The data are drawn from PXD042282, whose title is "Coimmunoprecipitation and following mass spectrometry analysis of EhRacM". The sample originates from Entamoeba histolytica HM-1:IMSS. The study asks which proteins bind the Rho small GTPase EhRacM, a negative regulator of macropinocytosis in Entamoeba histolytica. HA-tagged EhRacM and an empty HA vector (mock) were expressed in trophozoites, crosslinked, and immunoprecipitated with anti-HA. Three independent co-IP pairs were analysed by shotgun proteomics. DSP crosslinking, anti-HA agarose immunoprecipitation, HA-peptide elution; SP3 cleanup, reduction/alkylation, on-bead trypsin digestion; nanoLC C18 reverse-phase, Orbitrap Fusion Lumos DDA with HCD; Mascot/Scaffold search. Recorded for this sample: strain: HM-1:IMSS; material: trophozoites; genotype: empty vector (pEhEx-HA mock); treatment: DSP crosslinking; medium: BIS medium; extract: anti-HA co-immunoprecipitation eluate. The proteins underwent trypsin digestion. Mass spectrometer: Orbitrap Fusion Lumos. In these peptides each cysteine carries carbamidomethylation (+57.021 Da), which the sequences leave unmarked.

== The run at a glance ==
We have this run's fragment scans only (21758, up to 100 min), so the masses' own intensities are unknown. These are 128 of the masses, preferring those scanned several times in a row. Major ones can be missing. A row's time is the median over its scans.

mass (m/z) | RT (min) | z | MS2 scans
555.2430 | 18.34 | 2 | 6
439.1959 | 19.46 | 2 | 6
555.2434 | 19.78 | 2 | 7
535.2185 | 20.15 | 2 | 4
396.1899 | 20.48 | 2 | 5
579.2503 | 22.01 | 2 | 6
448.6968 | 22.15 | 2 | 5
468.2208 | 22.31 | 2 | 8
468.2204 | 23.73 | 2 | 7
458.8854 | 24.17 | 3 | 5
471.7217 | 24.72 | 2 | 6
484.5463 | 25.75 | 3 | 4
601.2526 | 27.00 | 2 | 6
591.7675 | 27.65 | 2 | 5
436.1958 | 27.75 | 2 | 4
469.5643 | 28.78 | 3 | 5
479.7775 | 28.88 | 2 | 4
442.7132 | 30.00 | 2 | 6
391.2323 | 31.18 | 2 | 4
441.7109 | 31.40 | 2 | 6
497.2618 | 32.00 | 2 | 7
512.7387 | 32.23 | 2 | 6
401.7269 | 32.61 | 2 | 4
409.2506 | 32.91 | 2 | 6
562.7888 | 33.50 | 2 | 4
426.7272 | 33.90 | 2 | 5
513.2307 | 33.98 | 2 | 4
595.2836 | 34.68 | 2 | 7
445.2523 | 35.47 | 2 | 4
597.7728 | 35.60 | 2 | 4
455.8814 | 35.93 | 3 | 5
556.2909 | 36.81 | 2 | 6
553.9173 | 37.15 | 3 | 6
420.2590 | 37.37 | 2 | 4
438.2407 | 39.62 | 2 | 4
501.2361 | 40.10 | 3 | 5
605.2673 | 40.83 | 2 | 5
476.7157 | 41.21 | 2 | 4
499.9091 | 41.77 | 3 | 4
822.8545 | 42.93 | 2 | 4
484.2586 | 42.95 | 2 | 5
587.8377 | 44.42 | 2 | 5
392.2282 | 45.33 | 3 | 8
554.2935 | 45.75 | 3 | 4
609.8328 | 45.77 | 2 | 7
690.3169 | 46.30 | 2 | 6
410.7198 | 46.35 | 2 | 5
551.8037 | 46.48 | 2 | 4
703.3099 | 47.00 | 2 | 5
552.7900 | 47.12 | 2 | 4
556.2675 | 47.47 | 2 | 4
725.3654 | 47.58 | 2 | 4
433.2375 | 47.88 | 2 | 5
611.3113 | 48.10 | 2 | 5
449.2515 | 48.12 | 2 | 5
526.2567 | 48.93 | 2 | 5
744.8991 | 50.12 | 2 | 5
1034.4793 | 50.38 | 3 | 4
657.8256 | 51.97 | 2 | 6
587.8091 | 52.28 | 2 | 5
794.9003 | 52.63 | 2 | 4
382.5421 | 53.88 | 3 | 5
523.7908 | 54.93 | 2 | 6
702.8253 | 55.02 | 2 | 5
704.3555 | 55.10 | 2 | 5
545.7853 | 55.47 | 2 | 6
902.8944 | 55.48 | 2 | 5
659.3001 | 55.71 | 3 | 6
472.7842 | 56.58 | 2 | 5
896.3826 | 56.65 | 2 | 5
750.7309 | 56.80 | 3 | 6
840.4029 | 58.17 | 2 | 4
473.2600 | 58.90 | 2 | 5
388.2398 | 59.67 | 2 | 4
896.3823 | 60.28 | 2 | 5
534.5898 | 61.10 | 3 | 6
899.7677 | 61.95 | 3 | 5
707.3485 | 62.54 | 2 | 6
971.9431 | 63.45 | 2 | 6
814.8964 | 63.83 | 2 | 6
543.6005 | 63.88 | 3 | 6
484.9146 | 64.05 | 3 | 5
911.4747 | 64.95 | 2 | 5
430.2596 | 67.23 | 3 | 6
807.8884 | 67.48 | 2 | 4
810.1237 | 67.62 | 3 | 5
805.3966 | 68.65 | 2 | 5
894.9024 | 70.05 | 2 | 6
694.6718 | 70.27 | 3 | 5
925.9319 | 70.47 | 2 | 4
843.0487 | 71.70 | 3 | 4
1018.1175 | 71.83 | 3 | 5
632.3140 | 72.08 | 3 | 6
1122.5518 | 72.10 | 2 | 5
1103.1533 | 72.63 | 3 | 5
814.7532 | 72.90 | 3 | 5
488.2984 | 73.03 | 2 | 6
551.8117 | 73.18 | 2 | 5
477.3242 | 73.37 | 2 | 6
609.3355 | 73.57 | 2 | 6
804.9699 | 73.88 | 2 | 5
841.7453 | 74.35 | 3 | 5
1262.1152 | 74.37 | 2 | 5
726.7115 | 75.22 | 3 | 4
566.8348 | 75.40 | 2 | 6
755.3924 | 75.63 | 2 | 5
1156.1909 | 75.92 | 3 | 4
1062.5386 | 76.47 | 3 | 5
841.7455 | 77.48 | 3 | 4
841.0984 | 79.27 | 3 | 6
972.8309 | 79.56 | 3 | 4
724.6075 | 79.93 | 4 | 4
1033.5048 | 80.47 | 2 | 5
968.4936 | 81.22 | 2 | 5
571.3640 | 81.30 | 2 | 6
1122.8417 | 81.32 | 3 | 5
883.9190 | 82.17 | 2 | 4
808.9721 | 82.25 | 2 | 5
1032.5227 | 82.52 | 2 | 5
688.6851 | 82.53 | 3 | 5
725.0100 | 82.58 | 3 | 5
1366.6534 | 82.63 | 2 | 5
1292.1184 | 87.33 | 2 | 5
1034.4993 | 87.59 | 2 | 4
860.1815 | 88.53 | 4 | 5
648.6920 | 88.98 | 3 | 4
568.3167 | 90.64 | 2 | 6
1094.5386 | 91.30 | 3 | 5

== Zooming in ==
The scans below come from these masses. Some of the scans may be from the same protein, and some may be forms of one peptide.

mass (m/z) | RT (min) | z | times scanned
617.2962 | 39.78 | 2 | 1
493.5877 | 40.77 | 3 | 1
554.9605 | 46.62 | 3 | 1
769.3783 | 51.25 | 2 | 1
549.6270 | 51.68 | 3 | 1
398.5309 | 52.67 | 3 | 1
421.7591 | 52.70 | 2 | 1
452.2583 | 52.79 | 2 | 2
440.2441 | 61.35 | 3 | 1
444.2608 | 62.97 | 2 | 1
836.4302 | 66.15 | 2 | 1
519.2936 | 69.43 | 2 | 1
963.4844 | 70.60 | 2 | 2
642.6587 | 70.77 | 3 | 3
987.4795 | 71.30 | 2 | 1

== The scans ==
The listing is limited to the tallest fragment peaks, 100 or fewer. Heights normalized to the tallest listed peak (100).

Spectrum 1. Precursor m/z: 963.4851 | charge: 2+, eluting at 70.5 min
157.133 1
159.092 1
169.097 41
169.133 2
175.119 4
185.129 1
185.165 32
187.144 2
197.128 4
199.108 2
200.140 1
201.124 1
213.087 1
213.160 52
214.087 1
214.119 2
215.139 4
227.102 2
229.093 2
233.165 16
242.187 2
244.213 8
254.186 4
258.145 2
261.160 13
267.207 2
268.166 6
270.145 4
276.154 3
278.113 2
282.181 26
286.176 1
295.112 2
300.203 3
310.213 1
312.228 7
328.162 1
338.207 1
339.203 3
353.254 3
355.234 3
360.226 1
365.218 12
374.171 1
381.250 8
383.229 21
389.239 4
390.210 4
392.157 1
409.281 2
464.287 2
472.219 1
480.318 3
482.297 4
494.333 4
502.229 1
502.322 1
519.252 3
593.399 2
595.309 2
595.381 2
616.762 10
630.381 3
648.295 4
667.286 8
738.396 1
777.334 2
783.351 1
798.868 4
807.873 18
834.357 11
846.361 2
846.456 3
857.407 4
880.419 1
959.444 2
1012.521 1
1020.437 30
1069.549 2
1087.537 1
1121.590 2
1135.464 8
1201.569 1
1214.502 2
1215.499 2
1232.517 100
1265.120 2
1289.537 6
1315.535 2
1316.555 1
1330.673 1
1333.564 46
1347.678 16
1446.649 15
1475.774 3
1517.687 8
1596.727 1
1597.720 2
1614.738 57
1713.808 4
Marked peaks:
- y10, 1232.517
- y14, 1614.738
- b2, 213.160
- y11, 1333.564
- int. PA, 169.097
- a2, 185.165
- y8, 1020.437
- int. PAI, 282.181
- int. PAIT, 383.229
- y14²⁺, 807.873
- y12, 1446.649
- y7, 834.357
- y10²⁺, 616.762
- y13, 1517.687
- y11²⁺, 667.286
- y9, 1135.464
- int. IVPA, 381.250
- b3, 312.228
- int. VPA, 268.166
- y3, 390.210
- y1, 175.119
- y5, 648.295
- int. IT, 215.139
- y15²⁺, 857.407
- y14-H2O²⁺, 798.868
- y15, 1713.808
- int. VP, 197.128
- y4, 519.252
- b5, 480.318
- int. PAITPD, 595.309
- y14-NH3, 1597.720
- y10-NH3, 1215.499
- int. VP-CO, 169.133
- b6, 593.399
- int. IT-CO, 187.144
- y6, 777.334
- y10-H2O, 1214.502
- b4, 409.281
- int. TP, 199.108
- int. PD, 213.087
- int. AI-CO, 157.133
- int. AI, 185.129
- int. AIT, 286.176
- Imm-W, 159.092
- int. IVP, 310.213
- y4-NH3, 502.229
- y14-H2O, 1596.727
First choice: VIVPAITPDWGEEESQR
Confidence in the match: confident
Protein: NADP-dependent isopropanol dehydrogenase (ADH1, P35630)

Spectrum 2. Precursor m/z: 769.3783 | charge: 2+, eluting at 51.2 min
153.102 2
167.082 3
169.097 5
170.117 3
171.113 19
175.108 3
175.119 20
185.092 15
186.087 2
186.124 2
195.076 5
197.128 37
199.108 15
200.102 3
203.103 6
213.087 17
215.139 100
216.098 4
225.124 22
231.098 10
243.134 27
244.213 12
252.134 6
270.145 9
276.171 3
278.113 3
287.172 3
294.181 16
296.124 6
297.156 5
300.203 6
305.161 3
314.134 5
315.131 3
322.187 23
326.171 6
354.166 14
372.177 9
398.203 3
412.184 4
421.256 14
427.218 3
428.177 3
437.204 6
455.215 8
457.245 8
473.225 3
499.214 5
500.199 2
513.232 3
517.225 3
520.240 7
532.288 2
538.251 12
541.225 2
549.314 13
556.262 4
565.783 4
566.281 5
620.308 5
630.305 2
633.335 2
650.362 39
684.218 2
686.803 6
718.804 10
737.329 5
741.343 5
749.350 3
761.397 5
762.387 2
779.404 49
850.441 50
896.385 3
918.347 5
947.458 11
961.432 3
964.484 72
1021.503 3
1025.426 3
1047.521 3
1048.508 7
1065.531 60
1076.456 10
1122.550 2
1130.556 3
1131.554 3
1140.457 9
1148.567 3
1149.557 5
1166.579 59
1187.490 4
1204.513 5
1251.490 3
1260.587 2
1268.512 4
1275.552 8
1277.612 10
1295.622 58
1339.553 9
Marked peaks:
- a2, 215.139
- y8, 964.484
- y9, 1065.531
- y10, 1166.579
- y11, 1295.622
- y7, 850.441
- y6, 779.404
- y5, 650.362
- b2, 243.134
- y2, 322.187
- b2-H2O, 225.124
- y1, 175.119
- int. ET-H2O, 213.087
- int. TT-H2O, 185.092
- y3, 421.256
- b3-H2O, 354.166
- y4, 549.314
- y8-NH3, 947.458
- int. ET, 231.098
- y11-H2O, 1277.612
- b3, 372.177
- b4-H2O, 455.215
- y9-NH3, 1048.508
- int. TT, 203.103
- y10-NH3, 1149.557
- y6-H2O, 761.397
- b7-H2O, 741.343
- int. TN, 216.098
- b5-H2O, 556.262
- y2-NH3, 305.161
- y10-H2O, 1148.567
- y9-H2O, 1047.521
- int. TT-CO, 175.108
- int. NAE, 315.131
- b4, 473.225
- int. NA, 186.087
- y5-NH3, 633.335
- y4-NH3, 532.288
First choice: EIETTNAETQVFR
Confidence in the match: confident
Protein: Ras GTPase-activating protein, putative (EHI_001910, C4M5K5)
Apparently also in the isolation window: TPAQDEM(ox)EYYFK, 2+, precursor 769.33. Ions: b2 199.108, b3 270.145, y2 294.181, b4 398.203, y3 457.245, b5 513.232, y4 620.308, y5 749.350, y6 896.385, b8 918.347, y7 1025.426, y8 1140.457, y9 1268.512, y10 1339.553

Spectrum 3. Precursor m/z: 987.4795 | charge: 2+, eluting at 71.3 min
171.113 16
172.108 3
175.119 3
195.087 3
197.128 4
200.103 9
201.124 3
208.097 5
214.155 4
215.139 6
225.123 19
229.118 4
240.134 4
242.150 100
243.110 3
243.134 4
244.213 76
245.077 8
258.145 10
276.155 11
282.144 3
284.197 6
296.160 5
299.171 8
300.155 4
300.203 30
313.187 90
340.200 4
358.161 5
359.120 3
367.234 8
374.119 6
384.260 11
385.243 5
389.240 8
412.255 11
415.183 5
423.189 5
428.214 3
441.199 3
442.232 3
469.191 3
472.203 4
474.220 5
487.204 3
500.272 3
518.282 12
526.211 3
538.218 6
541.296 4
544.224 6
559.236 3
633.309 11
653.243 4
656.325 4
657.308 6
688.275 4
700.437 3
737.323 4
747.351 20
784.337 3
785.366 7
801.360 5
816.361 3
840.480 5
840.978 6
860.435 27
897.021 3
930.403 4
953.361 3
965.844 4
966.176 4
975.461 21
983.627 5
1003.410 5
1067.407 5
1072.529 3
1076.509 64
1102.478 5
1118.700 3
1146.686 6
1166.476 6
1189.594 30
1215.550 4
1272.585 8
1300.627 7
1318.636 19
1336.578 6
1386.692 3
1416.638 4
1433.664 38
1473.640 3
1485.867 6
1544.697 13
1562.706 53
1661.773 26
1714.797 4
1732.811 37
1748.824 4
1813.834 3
Marked peaks:
- b2, 242.150
- b3, 313.187
- y9, 1076.509
- y13, 1562.706
- y12, 1433.664
- y15, 1732.811
- y10, 1189.594
- y7, 860.435
- y14, 1661.773
- y8, 975.461
- y6, 747.351
- y11, 1318.636
- b2-NH3, 225.123
- int. AV, 171.113
- y13-H2O, 1544.697
- y4, 518.282
- y2, 276.155
- a4, 384.260
- y5, 633.309
- b4, 412.255
- y2-H2O, 258.145
- int. QA, 200.103
- y3, 389.240
- int. ED, 245.077
- int. QAV, 299.171
- b7, 785.366
- y11-H2O, 1300.627
- int. EDE, 374.119
- int. IT, 215.139
- int. AVED, 415.183
- b3-NH3, 296.160
- int. DEI, 358.161
- int. EI, 243.134
- int. LNDE, 472.203
- int. IT-H2O, 197.128
- int. VE, 229.118
- y15-H2O, 1714.797
- a2, 214.155
- int. AVE, 300.155
- b6, 656.325
- b5, 541.296
- y12-NH3, 1416.638
- int. VE-CO, 201.124
- int. QAVE, 428.214
- int. AVE-H2O, 282.144
- int. NDE, 359.120
- int. EDEI, 487.204
- y4-H2O, 500.272
- int. QA-CO, 172.108
First choice: LQAVEDEITDLNDEIEK
Confidence in the match: confident
Protein: Ras GTPase-activating protein, putative (EHI_001910, C4M5K5)

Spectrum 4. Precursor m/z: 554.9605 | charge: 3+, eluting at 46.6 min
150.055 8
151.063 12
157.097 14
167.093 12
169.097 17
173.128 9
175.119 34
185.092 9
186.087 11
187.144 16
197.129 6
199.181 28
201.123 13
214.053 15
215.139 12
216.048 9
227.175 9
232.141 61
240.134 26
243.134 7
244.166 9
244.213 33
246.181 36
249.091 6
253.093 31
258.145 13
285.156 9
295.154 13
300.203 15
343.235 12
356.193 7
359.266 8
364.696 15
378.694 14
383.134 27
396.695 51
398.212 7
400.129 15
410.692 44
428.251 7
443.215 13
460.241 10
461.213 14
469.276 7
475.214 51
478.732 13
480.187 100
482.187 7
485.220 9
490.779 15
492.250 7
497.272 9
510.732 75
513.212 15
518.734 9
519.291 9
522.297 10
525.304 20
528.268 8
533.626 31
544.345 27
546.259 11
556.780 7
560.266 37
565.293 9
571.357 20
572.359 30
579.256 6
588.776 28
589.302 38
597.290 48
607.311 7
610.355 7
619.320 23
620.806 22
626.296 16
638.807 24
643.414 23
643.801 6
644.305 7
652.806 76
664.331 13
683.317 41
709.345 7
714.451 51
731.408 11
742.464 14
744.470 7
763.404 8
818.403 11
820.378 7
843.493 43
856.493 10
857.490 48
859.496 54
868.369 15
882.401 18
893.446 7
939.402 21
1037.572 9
Marked peaks:
- b12²⁺, 652.806
- b9²⁺, 510.732
- b8²⁺, 475.214
- y7, 714.451
- b7²⁺, 410.692
- y8, 843.493
- b6, 683.317
- b10²⁺, 560.266
- y2, 246.181
- precursor-CH4SO³⁺, 533.626
- b2, 253.093
- b11²⁺, 588.776
- y5, 544.345
- b6-CH4SO, 619.320
- y6, 643.414
- b5, 626.296
- b4, 513.212
- b3, 400.129
- y9²⁺, 490.779
- y14-CH4SO²⁺, 731.408
- int. VGQ, 285.156
- y10²⁺, 519.291
- y10, 1037.572
- y4²⁺, 244.166
- a4, 485.220
- y14²⁺, 763.404
- y3, 359.266
- int. AVGQ, 356.193
- b7, 820.378
- b13²⁺, 709.345
- b12-H2O²⁺+i, 644.305
- b12-H2O²⁺, 643.801
First choice: HDM(ox)ILGHEAVGQIVK
Confidence in the match: confident
Protein: NADP-dependent isopropanol dehydrogenase (ADH1, P35630)
Apparently also in the isolation window: IIAM(ox)GFPSEK, 2+, precursor 554.79. Ions: b2 227.175, y4 460.241, y5 607.311, y6 664.331, y8 882.401

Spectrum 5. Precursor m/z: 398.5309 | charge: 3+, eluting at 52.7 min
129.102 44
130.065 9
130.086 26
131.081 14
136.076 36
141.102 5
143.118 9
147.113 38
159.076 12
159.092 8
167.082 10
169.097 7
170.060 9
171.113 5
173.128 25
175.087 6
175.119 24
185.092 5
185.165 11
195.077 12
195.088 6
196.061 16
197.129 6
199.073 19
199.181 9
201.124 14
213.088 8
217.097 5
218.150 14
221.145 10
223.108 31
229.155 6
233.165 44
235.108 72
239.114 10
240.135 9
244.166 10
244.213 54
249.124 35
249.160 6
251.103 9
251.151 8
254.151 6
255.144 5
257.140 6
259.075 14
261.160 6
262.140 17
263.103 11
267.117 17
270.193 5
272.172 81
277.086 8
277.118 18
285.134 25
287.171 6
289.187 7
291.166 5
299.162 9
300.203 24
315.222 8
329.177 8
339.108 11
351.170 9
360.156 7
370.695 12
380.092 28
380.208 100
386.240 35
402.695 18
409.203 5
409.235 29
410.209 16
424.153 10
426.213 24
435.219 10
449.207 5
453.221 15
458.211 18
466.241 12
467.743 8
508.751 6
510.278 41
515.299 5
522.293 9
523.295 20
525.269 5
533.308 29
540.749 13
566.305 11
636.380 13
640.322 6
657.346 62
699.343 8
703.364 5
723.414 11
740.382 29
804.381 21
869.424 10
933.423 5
Marked peaks:
- y2, 272.172
- y5, 657.346
- a2, 233.165
- y4, 510.278
- y3, 409.235
- y6-CH4SO, 740.382
- y1, 175.119
- y6, 804.381
- y7-H2O²⁺, 458.211
- y6²⁺, 402.695
- y8²⁺, 540.749
- y6-CH4SO²⁺, 370.695
- int. FEM(ox), 424.153
- y7-CH4SO, 869.424
- y5²⁺, 329.177
- y8-CH4SO²⁺, 508.751
- y5-NH3, 640.322
- b2, 261.160
- y7, 933.423
- y2-NH3, 255.144
First choice: LFEM(ox)FTHPR
Confidence in the match: confident
Protein: Ras GTPase-activating protein, putative (EHI_001910, C4M5K5)

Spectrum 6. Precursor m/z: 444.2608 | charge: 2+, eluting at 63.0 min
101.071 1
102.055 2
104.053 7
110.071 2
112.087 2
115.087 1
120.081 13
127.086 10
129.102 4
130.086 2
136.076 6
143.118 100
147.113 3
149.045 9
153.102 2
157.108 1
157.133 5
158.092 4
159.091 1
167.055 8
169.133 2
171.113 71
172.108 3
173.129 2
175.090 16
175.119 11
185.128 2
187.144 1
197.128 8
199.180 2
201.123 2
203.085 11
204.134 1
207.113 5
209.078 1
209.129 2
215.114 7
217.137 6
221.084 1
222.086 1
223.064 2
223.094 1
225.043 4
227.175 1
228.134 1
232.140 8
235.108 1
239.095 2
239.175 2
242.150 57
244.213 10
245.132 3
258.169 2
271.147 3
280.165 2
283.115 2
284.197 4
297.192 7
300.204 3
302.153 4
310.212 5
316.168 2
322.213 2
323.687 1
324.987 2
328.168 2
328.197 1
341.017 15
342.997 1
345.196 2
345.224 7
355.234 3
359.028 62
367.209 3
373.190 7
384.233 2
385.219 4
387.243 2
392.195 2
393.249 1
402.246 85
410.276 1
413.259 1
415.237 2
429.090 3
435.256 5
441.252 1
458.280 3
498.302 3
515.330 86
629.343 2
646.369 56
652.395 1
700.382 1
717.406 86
Marked peaks:
- a2, 143.118
- y5, 515.330
- y7, 717.406
- y4, 402.246
- b2, 171.113
- b3, 242.150
- y6, 646.369
- int. AM-CO, 175.090
- int. AM, 203.085
- y1, 175.119
- y2, 232.140
- b4, 373.190
- Imm-M, 104.053
- y3, 345.224
- y2-NH3, 215.114
- int. ML-CO, 217.137
- precursor-H2O²⁺, 435.256
- int. LA-CO, 157.133
- int. MLG, 302.153
- y1-NH3, 158.092
- int. LGI, 284.197
- y4-NH3, 385.219
- y5-NH3, 498.302
- int. ML, 245.132
- int. LA, 185.128
- Imm-R-NH3, 112.087
- a4, 345.196
- y5²⁺, 258.169
- int. LAM, 316.168
- y6-NH3, 629.343
- y4-H2O, 384.233
- int. MLGI, 415.237
- b2-H2O, 153.102
- y3-NH3, 328.197
- y1-H2O, 157.108
- int. GIG, 228.134
- y7-NH3, 700.382
- y6²⁺, 323.687
First choice: GLAMLGIGR
Confidence in the match: confident
Protein: NADP-dependent isopropanol dehydrogenase (ADH1, P35630)

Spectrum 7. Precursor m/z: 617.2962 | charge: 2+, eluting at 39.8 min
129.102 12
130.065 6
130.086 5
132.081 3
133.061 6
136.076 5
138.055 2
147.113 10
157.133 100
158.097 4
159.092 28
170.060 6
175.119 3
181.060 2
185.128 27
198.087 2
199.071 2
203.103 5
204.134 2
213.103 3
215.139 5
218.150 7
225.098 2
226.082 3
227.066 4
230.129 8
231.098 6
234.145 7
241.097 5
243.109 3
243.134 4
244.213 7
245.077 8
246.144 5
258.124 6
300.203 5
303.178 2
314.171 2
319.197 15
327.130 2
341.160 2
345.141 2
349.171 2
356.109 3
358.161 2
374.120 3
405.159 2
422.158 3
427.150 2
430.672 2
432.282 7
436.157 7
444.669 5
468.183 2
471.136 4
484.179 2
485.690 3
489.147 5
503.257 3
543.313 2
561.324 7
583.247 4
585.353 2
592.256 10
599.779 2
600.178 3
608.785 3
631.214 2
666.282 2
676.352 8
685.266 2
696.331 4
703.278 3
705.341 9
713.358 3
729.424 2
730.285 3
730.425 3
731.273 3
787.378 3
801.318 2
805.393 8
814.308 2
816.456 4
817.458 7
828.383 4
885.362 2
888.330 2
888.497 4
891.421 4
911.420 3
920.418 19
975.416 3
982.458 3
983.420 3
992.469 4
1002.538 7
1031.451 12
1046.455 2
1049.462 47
Marked peaks:
- a2, 157.133
- y9, 1049.462
- b2, 185.128
- y8, 920.418
- y3, 319.197
- y1-H2O, 129.102
- y9-H2O, 1031.451
- y1, 147.113
- y7, 805.393
- y6, 676.352
- int. ED, 245.077
- y4, 432.282
- y2, 218.150
- y5, 561.324
- y1-NH3, 130.086
- int. LT, 215.139
- int. EDED, 489.147
- int. ED-H2O, 227.066
- int. IE, 243.134
- precursor-NH3²⁺, 608.785
- int. EDE, 374.120
- int. EDE-H2O, 356.109
- y7-H2O, 787.378
- int. IED, 358.161
- b3, 314.171
- y5-H2O, 543.313
First choice: AIEDEDELTAK
Confidence in the match: confident
Protein: Ras GTPase-activating protein, putative (EHI_001910, C4M5K5)
Apparently also in the isolation window: TENASLLAEQR, 2+, precursor 616.32. Ions: y1 175.119, b2 231.098, y2 303.178, b3 345.141, y4 503.257, y6 729.424, y7 816.456

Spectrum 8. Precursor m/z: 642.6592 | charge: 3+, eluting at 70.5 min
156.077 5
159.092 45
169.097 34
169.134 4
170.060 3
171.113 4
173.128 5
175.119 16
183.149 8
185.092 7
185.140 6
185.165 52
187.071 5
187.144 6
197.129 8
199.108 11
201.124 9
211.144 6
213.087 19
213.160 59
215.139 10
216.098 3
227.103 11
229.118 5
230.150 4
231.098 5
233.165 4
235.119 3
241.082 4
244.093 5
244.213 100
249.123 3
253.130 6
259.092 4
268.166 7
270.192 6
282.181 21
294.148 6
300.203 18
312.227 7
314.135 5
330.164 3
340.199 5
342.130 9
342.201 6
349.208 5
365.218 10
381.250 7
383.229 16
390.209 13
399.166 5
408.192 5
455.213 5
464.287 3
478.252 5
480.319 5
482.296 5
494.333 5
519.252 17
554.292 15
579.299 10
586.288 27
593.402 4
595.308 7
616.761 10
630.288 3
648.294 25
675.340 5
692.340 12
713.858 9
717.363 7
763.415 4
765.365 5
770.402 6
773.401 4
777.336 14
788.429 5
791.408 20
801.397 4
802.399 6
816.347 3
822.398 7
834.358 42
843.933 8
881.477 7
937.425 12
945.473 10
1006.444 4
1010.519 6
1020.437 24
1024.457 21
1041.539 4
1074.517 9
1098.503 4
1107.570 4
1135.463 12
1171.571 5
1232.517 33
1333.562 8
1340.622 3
The same neutral mass as scan 1, at another charge and at about the same time. Recurring here: scan 1's y5, y6, y7, y8, y9, y10, y10²⁺ and y11.
Marked peaks:
- b2, 213.160
- a2, 185.165
- Imm-W, 159.092
- y7, 834.358
- y10, 1232.517
- y5, 648.294
- y8, 1020.437
- int. PAI, 282.181
- y4, 519.252
- int. PAIT, 383.229
- y1, 175.119
- y6, 777.336
- y3, 390.209
- y9, 1135.463
- y10²⁺, 616.761
- y11, 1333.562
- int. IVPA, 381.250
- int. PAITPD, 595.308
- int. VPA, 268.166
- b3, 312.227
- int. TPD, 314.135
- b5, 480.319
- int. PDW, 399.166
- b6, 593.402
- y5-H2O, 630.288
- y7-H2O, 816.347
First choice: VIVPAITPDWGEEESQR
Confidence in the match: confident
Protein: NADP-dependent isopropanol dehydrogenase (ADH1, P35630)
Apparently also in the isolation window: IPEDLYFLM(ox)K, 2+, precursor 642.83. Ions: b2 211.144, y2 294.148, b4 455.213, y5 717.363, y7 945.473, y8 1074.517, y9 1171.571

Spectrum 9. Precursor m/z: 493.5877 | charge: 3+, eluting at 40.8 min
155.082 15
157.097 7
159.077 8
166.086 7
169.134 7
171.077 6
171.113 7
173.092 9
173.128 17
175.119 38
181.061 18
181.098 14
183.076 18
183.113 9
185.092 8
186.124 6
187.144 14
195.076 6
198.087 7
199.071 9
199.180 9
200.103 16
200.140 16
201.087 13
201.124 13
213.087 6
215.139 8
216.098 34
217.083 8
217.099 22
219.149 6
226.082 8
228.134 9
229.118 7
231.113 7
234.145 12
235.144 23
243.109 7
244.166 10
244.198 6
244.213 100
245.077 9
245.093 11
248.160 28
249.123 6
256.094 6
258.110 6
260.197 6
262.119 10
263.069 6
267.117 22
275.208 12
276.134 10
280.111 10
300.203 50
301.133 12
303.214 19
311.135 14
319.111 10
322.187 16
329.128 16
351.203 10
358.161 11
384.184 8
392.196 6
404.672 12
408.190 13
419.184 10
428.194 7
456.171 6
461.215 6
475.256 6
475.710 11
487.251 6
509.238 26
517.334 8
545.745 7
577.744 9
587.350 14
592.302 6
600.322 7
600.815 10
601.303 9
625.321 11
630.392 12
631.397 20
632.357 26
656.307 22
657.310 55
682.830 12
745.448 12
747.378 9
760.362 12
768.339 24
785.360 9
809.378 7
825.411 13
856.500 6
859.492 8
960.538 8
Marked peaks:
- y5, 632.357
- y6, 745.448
- y2, 275.208
- b2-NH3, 245.093
- y10-NH3²⁺, 600.815
- b2, 262.119
- y8, 960.538
- y4, 517.334
- y7, 859.492
- y10-H2O²⁺, 600.322
First choice: FNQETNIDELKK
Confidence in the match: fairly confident
Protein: START domain-containing protein (EHI_183570, C4M736)

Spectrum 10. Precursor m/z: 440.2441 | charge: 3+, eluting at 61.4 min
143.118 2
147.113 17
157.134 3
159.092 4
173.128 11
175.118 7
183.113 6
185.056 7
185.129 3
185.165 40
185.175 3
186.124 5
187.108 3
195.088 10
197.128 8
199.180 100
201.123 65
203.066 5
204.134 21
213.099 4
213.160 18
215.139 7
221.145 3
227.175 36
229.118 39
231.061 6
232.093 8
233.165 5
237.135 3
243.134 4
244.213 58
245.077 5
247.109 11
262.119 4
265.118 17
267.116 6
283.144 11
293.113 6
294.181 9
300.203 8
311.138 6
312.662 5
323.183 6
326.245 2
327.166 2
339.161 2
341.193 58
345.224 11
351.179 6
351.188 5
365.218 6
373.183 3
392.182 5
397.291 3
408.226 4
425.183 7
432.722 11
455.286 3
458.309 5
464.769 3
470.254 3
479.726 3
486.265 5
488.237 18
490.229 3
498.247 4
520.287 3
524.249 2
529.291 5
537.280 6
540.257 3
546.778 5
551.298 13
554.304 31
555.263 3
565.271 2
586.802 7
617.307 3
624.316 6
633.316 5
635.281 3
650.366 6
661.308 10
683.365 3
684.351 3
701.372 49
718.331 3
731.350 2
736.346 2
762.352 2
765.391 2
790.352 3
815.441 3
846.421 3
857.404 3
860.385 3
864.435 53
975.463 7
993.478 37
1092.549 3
Marked peaks:
- a2, 199.180
- int. VE-CO, 201.123
- y3, 341.193
- y7, 864.435
- y6, 701.372
- int. LV-CO, 185.165
- int. VE, 229.118
- y8, 993.478
- b2, 227.175
- y5, 554.304
- y2, 204.134
- y8-H2O²⁺, 488.237
- int. LV, 213.160
- y1, 147.113
- int. EY-CO, 265.118
- y7²⁺, 432.722
- int. YF-CO, 283.144
- int. HG, 195.088
- y8-H2O, 975.463
- b10²⁺, 586.802
- int. YFN, 425.183
- y5-NH3, 537.280
- int. NVH, 351.179
- int. EY, 293.113
- y3-H2O, 323.183
- int. YF, 311.138
- int. VEY, 392.182
- y2-H2O, 186.124
- y6²⁺, 351.188
- y9²⁺, 546.778
- int. FNVH, 498.247
- int. FN, 262.119
- y2-NH3, 187.108
- int. VH, 237.135
- y6-NH3, 684.351
- y9, 1092.549
- b4, 455.286
- b3, 326.245
- int. YFNV, 524.249
First choice: LLVEYFNVHGK
Confidence in the match: confident
Protein: Ras GTPase-activating protein, putative (EHI_001910, C4M5K5)

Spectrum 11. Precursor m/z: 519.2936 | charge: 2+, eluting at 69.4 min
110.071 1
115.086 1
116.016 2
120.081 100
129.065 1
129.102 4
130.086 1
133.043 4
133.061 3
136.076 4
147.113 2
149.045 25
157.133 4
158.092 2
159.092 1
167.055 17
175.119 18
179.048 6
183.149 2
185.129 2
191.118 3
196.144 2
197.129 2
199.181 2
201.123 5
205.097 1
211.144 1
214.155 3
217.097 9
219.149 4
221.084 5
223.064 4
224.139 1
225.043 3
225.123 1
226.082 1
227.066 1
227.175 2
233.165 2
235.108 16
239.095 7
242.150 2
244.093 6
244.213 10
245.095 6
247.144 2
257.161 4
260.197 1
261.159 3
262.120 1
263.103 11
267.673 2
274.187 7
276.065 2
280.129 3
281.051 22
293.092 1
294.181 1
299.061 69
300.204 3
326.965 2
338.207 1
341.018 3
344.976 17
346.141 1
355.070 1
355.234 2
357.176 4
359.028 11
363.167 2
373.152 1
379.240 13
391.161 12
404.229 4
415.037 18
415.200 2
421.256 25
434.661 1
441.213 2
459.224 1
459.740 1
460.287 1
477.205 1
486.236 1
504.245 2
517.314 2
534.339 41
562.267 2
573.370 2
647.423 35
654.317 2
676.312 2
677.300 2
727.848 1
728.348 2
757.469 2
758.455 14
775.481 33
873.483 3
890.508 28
Marked peaks:
- Imm-F, 120.081
- y4, 534.339
- y5, 647.423
- y6, 775.481
- y7, 890.508
- y3, 421.256
- y1, 175.119
- a2, 235.108
- y6-NH3, 758.455
- b3, 391.161
- b2, 263.103
- y2, 274.187
- b2-H2O, 245.095
- int. DQ, 244.093
- y3-NH3, 404.229
- int. DQL, 357.176
- int. FV-CO, 219.149
- y2-NH3, 257.161
- y7-NH3, 873.483
- int. LF, 261.159
- int. QL-CO, 214.155
- int. FV, 247.144
- int. QLL, 355.234
- int. LF-CO, 233.165
- b4, 504.245
- y4-NH3, 517.314
- int. LL, 227.175
- y1-NH3, 158.092
- int. QL, 242.150
- int. LL-CO, 199.181
- y4²⁺, 267.673
- a3, 363.167
- b4-H2O, 486.236
- b3-H2O, 373.152
First choice: FDQLLFVR
Confidence in the match: confident
Protein: Ras GTPase-activating protein, putative (EHI_001910, C4M5K5)

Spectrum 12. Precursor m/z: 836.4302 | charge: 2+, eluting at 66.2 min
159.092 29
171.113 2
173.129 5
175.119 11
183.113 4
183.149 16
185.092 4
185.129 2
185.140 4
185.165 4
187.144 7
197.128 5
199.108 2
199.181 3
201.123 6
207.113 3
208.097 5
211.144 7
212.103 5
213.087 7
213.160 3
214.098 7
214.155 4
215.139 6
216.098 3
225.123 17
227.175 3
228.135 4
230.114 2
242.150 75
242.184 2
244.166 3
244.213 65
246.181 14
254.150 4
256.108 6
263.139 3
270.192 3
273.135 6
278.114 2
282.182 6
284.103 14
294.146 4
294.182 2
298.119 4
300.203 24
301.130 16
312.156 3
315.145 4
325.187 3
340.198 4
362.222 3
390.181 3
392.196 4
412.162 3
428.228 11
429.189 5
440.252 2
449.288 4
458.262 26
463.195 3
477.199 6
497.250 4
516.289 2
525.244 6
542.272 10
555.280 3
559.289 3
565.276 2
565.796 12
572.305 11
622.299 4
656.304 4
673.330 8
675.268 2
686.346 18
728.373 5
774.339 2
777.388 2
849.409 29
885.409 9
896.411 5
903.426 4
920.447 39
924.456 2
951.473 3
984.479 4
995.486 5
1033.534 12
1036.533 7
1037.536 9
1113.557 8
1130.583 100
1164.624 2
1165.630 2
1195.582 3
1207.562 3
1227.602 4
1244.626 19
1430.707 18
Marked peaks:
- y10, 1130.583
- b2, 242.150
- y8, 920.447
- y7, 849.409
- Imm-W, 159.092
- y4, 458.262
- y11, 1244.626
- y12, 1430.707
- y6, 686.346
- b2-NH3, 225.123
- int. PI-CO, 183.149
- int. WN, 301.130
- y2, 246.181
- y10²⁺, 565.796
- y9, 1033.534
- b3, 428.228
- y5, 572.305
- b4, 542.272
- y10-NH3, 1113.557
- int. PIAYNN, 673.330
- int. PI, 211.144
- int. PD, 213.087
- b4-NH3, 525.244
- int. PIA, 282.182
- int. WN-CO, 273.135
- int. NP, 212.103
- int. QWN, 429.189
- b5-NH3, 622.299
- int. QW, 315.145
- int. PD-CO, 185.092
- y11-NH3, 1227.602
- y8-NH3, 903.426
- a2, 214.155
- int. AYNN, 463.195
- int. NPI, 325.187
- int. PDV, 312.156
- int. PIAYN, 559.289
- y5-NH3, 555.280
- int. YN, 278.114
- int. IA, 185.129
- y4-H2O, 440.252
First choice: LQWNPIAYNNPDVK
Confidence in the match: confident
Protein: START domain-containing protein (EHI_183570, C4M736)

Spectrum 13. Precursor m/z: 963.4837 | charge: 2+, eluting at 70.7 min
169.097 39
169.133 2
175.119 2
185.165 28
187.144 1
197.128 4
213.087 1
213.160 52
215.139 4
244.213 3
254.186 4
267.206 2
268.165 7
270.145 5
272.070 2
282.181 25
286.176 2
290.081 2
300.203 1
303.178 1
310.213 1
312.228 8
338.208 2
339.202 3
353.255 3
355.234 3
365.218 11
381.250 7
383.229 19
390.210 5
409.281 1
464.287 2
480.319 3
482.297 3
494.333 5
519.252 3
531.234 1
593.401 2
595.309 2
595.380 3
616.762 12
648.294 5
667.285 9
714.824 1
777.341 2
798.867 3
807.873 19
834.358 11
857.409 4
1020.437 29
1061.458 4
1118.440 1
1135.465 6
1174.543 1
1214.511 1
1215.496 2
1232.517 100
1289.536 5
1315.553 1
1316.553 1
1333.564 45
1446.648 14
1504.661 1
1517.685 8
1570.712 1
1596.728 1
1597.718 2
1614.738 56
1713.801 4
Same precursor as scan 1 and at about the same time. Shared peaks include that scan's y11, y11²⁺, y12, y13, y14, y14²⁺, y15 and y15²⁺.
Marked peaks:
- y10, 1232.517
- y14, 1614.738
- b2, 213.160
- y11, 1333.564
- int. PA, 169.097
- y8, 1020.437
- a2, 185.165
- int. PAI, 282.181
- int. PAIT, 383.229
- y14²⁺, 807.873
- y12, 1446.648
- y10²⁺, 616.762
- y7, 834.358
- y11²⁺, 667.285
- b3, 312.228
- y13, 1517.685
- int. IVPA, 381.250
- int. VPA, 268.165
- y9, 1135.465
- y3, 390.210
- y5, 648.294
- int. IT, 215.139
- y15²⁺, 857.409
- int. VP, 197.128
- y15, 1713.801
- y4, 519.252
- y14-H2O²⁺, 798.867
- b5, 480.319
- y1, 175.119
- y14-NH3, 1597.718
- y6, 777.341
- y10-NH3, 1215.496
- b6, 593.401
- int. VP-CO, 169.133
- int. PAITPD, 595.309
- int. AIT, 286.176
- y11-H2O+i, 1316.553
- y11-H2O, 1315.553
- y10-H2O, 1214.511
- y14-H2O, 1596.728
- b4, 409.281
- y12-H2O²⁺, 714.824
- int. PD, 213.087
- int. IT-CO, 187.144
- int. IVP, 310.213
- y2, 303.178
- y9-NH3, 1118.440
First choice: VIVPAITPDWGEEESQR
Confidence in the match: confident
Protein: NADP-dependent isopropanol dehydrogenase (ADH1, P35630)

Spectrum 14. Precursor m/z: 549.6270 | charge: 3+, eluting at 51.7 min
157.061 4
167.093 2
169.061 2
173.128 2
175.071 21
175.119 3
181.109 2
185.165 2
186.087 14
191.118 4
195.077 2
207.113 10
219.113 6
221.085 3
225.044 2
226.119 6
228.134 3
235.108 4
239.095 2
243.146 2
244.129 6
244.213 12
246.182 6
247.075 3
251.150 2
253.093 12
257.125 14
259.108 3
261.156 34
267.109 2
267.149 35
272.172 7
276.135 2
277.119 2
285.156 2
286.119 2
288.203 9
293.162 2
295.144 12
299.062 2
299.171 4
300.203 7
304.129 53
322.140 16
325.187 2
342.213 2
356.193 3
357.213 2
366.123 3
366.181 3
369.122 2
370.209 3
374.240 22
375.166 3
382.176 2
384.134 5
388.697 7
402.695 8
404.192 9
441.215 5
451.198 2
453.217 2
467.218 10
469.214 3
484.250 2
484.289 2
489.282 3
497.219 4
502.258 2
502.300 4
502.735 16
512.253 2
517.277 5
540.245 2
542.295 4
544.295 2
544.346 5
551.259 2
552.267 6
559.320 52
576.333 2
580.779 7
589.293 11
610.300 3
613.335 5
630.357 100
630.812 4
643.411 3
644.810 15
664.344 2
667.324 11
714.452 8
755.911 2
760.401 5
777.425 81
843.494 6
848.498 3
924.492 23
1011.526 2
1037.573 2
Against scan 4, the neutral mass is about 16.00 Da lighter. Recurring here: scan 4's b2, y2, y5, y6, y7, y8 and y10. Shifted by that mass, divided by the ion's charge: that scan's b3 to 384.134, b4 to 497.219, b5 to 610.300, b6 to 667.324, b7²⁺ to 402.695.
Marked peaks:
- b9²⁺, 502.735
- b12²⁺, 644.810
- b2, 253.093
- b6, 667.324
- b8²⁺, 467.218
- y7, 714.452
- b7²⁺, 402.695
- b11²⁺, 580.779
- b10²⁺, 552.267
- y2, 246.182
- y8, 843.494
- y5, 544.346
- b3, 384.134
- b4, 497.219
- b5, 610.300
- y6, 643.411
- b3-H2O, 366.123
- y10, 1037.573
First choice: HDMILGHEAVGQIVK
Confidence in the match: confident
Protein: NADP-dependent isopropanol dehydrogenase (ADH1, P35630)

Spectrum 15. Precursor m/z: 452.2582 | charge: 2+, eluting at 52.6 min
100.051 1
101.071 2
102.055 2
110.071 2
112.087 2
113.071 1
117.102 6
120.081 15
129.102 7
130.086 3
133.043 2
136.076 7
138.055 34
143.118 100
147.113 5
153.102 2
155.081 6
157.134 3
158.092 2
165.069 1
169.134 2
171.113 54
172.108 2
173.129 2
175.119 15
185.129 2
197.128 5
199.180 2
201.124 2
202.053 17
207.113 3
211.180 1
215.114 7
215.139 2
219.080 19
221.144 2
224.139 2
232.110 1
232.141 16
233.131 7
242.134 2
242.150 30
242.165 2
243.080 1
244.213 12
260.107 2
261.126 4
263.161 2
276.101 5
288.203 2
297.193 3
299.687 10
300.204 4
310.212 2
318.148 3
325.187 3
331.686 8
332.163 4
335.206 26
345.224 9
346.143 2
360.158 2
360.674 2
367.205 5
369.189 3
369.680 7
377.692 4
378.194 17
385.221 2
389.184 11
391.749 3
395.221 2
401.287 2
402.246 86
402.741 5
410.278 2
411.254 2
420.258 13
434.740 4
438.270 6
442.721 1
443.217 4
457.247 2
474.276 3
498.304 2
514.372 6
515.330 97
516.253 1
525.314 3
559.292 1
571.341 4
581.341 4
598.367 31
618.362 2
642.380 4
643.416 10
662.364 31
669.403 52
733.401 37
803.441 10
Relative to scan 6, this peptide measures about 15.99 Da heavier. The peaks in common include that scan's b2, b3, y1, y2, y3, y4 and y5. Shifted by that mass, divided by the ion's charge: scan 6's b4 to 389.184, y6 to 662.364, y6²⁺ to 331.686, y7 to 733.401.
Marked peaks:
- a2, 143.118
- y5, 515.330
- y4, 402.246
- b2, 171.113
- y7-CH4SO, 669.403
- y7, 733.401
- y6-CH4SO, 598.367
- y6, 662.364
- b3, 242.150
- y7-CH4SO²⁺, 335.206
- int. AM(ox), 219.080
- y2, 232.141
- y1, 175.119
- precursor-CH4SO²⁺, 420.258
- b4, 389.184
- y6-CH4SO²⁺, 299.687
- y3, 345.224
- y6²⁺, 331.686
- int. M(ox)L-CO, 233.131
- y2-NH3, 215.114
- b5-CH4SO, 438.270
- y7²⁺, 367.205
- int. M(ox)L, 261.126
- int. LAM(ox), 332.163
- int. LA-CO, 157.134
- b4-CH4SO, 325.187
- int. M(ox)LG, 318.148
- y1-NH3, 158.092
- b2-H2O, 153.102
- int. LA, 185.129
- Imm-R-NH3, 112.087
- y5-NH3, 498.304
- y4-NH3, 385.221
- b3-H2O, 224.139
- b6, 559.292
First choice: GLAM(ox)LGIGR
Confidence in the match: confident
Protein: NADP-dependent isopropanol dehydrogenase (ADH1, P35630)

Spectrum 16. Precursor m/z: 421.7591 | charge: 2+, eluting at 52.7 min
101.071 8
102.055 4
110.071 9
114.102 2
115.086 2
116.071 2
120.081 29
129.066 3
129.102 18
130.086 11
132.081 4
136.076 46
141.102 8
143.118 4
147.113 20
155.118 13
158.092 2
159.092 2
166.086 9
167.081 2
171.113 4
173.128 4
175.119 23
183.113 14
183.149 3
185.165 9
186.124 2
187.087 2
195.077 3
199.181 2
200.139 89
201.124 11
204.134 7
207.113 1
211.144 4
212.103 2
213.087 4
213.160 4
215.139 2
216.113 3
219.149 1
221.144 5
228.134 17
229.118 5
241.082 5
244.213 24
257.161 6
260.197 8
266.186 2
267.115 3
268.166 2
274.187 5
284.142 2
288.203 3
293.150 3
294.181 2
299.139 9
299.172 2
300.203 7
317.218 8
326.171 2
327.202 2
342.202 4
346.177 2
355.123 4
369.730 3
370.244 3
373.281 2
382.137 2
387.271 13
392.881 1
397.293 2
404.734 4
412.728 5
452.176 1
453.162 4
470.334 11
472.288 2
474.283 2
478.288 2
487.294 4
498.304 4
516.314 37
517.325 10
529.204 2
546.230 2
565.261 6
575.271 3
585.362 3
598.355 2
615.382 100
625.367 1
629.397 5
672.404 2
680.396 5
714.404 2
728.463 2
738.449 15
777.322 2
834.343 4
Marked peaks:
- y5, 615.382
- a2, 200.139
- y4, 516.314
- y1, 175.119
- b2, 228.134
- y3, 387.271
- y2-NH3, 257.161
- y2, 274.187
- Imm-E, 102.055
- int. IVE, 342.202
- y4-H2O, 498.304
- y3-NH3, 370.244
- y1-NH3, 158.092
- y6, 728.463
- b3, 327.202
- y5-NH3, 598.355
First choice: NIVELVR
Confidence in the match: confident
Protein: Ras GTPase-activating protein, putative (EHI_001910, C4M5K5)

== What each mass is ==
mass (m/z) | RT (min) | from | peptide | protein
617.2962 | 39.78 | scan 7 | AIEDEDELTAK | Ras GTPase-activating protein, putative (C4M5K5)
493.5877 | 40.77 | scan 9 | FNQETNIDELKK | START domain-containing protein (C4M736)
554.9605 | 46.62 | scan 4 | HDM(ox)ILGHEAVGQIVK | ADH1
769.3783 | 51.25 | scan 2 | EIETTNAETQVFR | Ras GTPase-activating protein, putative (C4M5K5)
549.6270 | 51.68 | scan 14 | HDMILGHEAVGQIVK | ADH1
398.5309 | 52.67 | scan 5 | LFEM(ox)FTHPR | Ras GTPase-activating protein, putative (C4M5K5)
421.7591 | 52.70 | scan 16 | NIVELVR | Ras GTPase-activating protein, putative (C4M5K5)
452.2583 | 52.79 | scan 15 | GLAM(ox)LGIGR | ADH1
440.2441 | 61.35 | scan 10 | LLVEYFNVHGK | Ras GTPase-activating protein, putative (C4M5K5)
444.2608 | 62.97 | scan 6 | GLAMLGIGR | ADH1
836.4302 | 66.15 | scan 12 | LQWNPIAYNNPDVK | START domain-containing protein (C4M736)
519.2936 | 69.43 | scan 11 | FDQLLFVR | Ras GTPase-activating protein, putative (C4M5K5)
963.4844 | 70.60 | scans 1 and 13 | VIVPAITPDWGEEESQR | ADH1
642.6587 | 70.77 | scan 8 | VIVPAITPDWGEEESQR | ADH1
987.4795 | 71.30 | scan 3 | LQAVEDEITDLNDEIEK | Ras GTPase-activating protein, putative (C4M5K5)

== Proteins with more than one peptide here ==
- Scans 1, 4, 6, 8, 13, 14 and 15: 3 peptides of NADP-dependent isopropanol dehydrogenase (ADH1, P35630). These scans cover residues 9-17, 59-73 and 87-103 of its 366 residues.
- Scans 2, 3, 5, 7, 10, 11 and 16: 7 peptides of Ras GTPase-activating protein, putative (EHI_001910, C4M5K5). These scans cover residues 19-26, 53-63, 75-87, 262-270, 291-297, 346-362 and 373-383 of its 426 residues.
- Scans 9 and 12: 2 peptides of START domain-containing protein (EHI_183570, C4M736). These scans cover residues 30-43 and 72-83 of its 218 residues.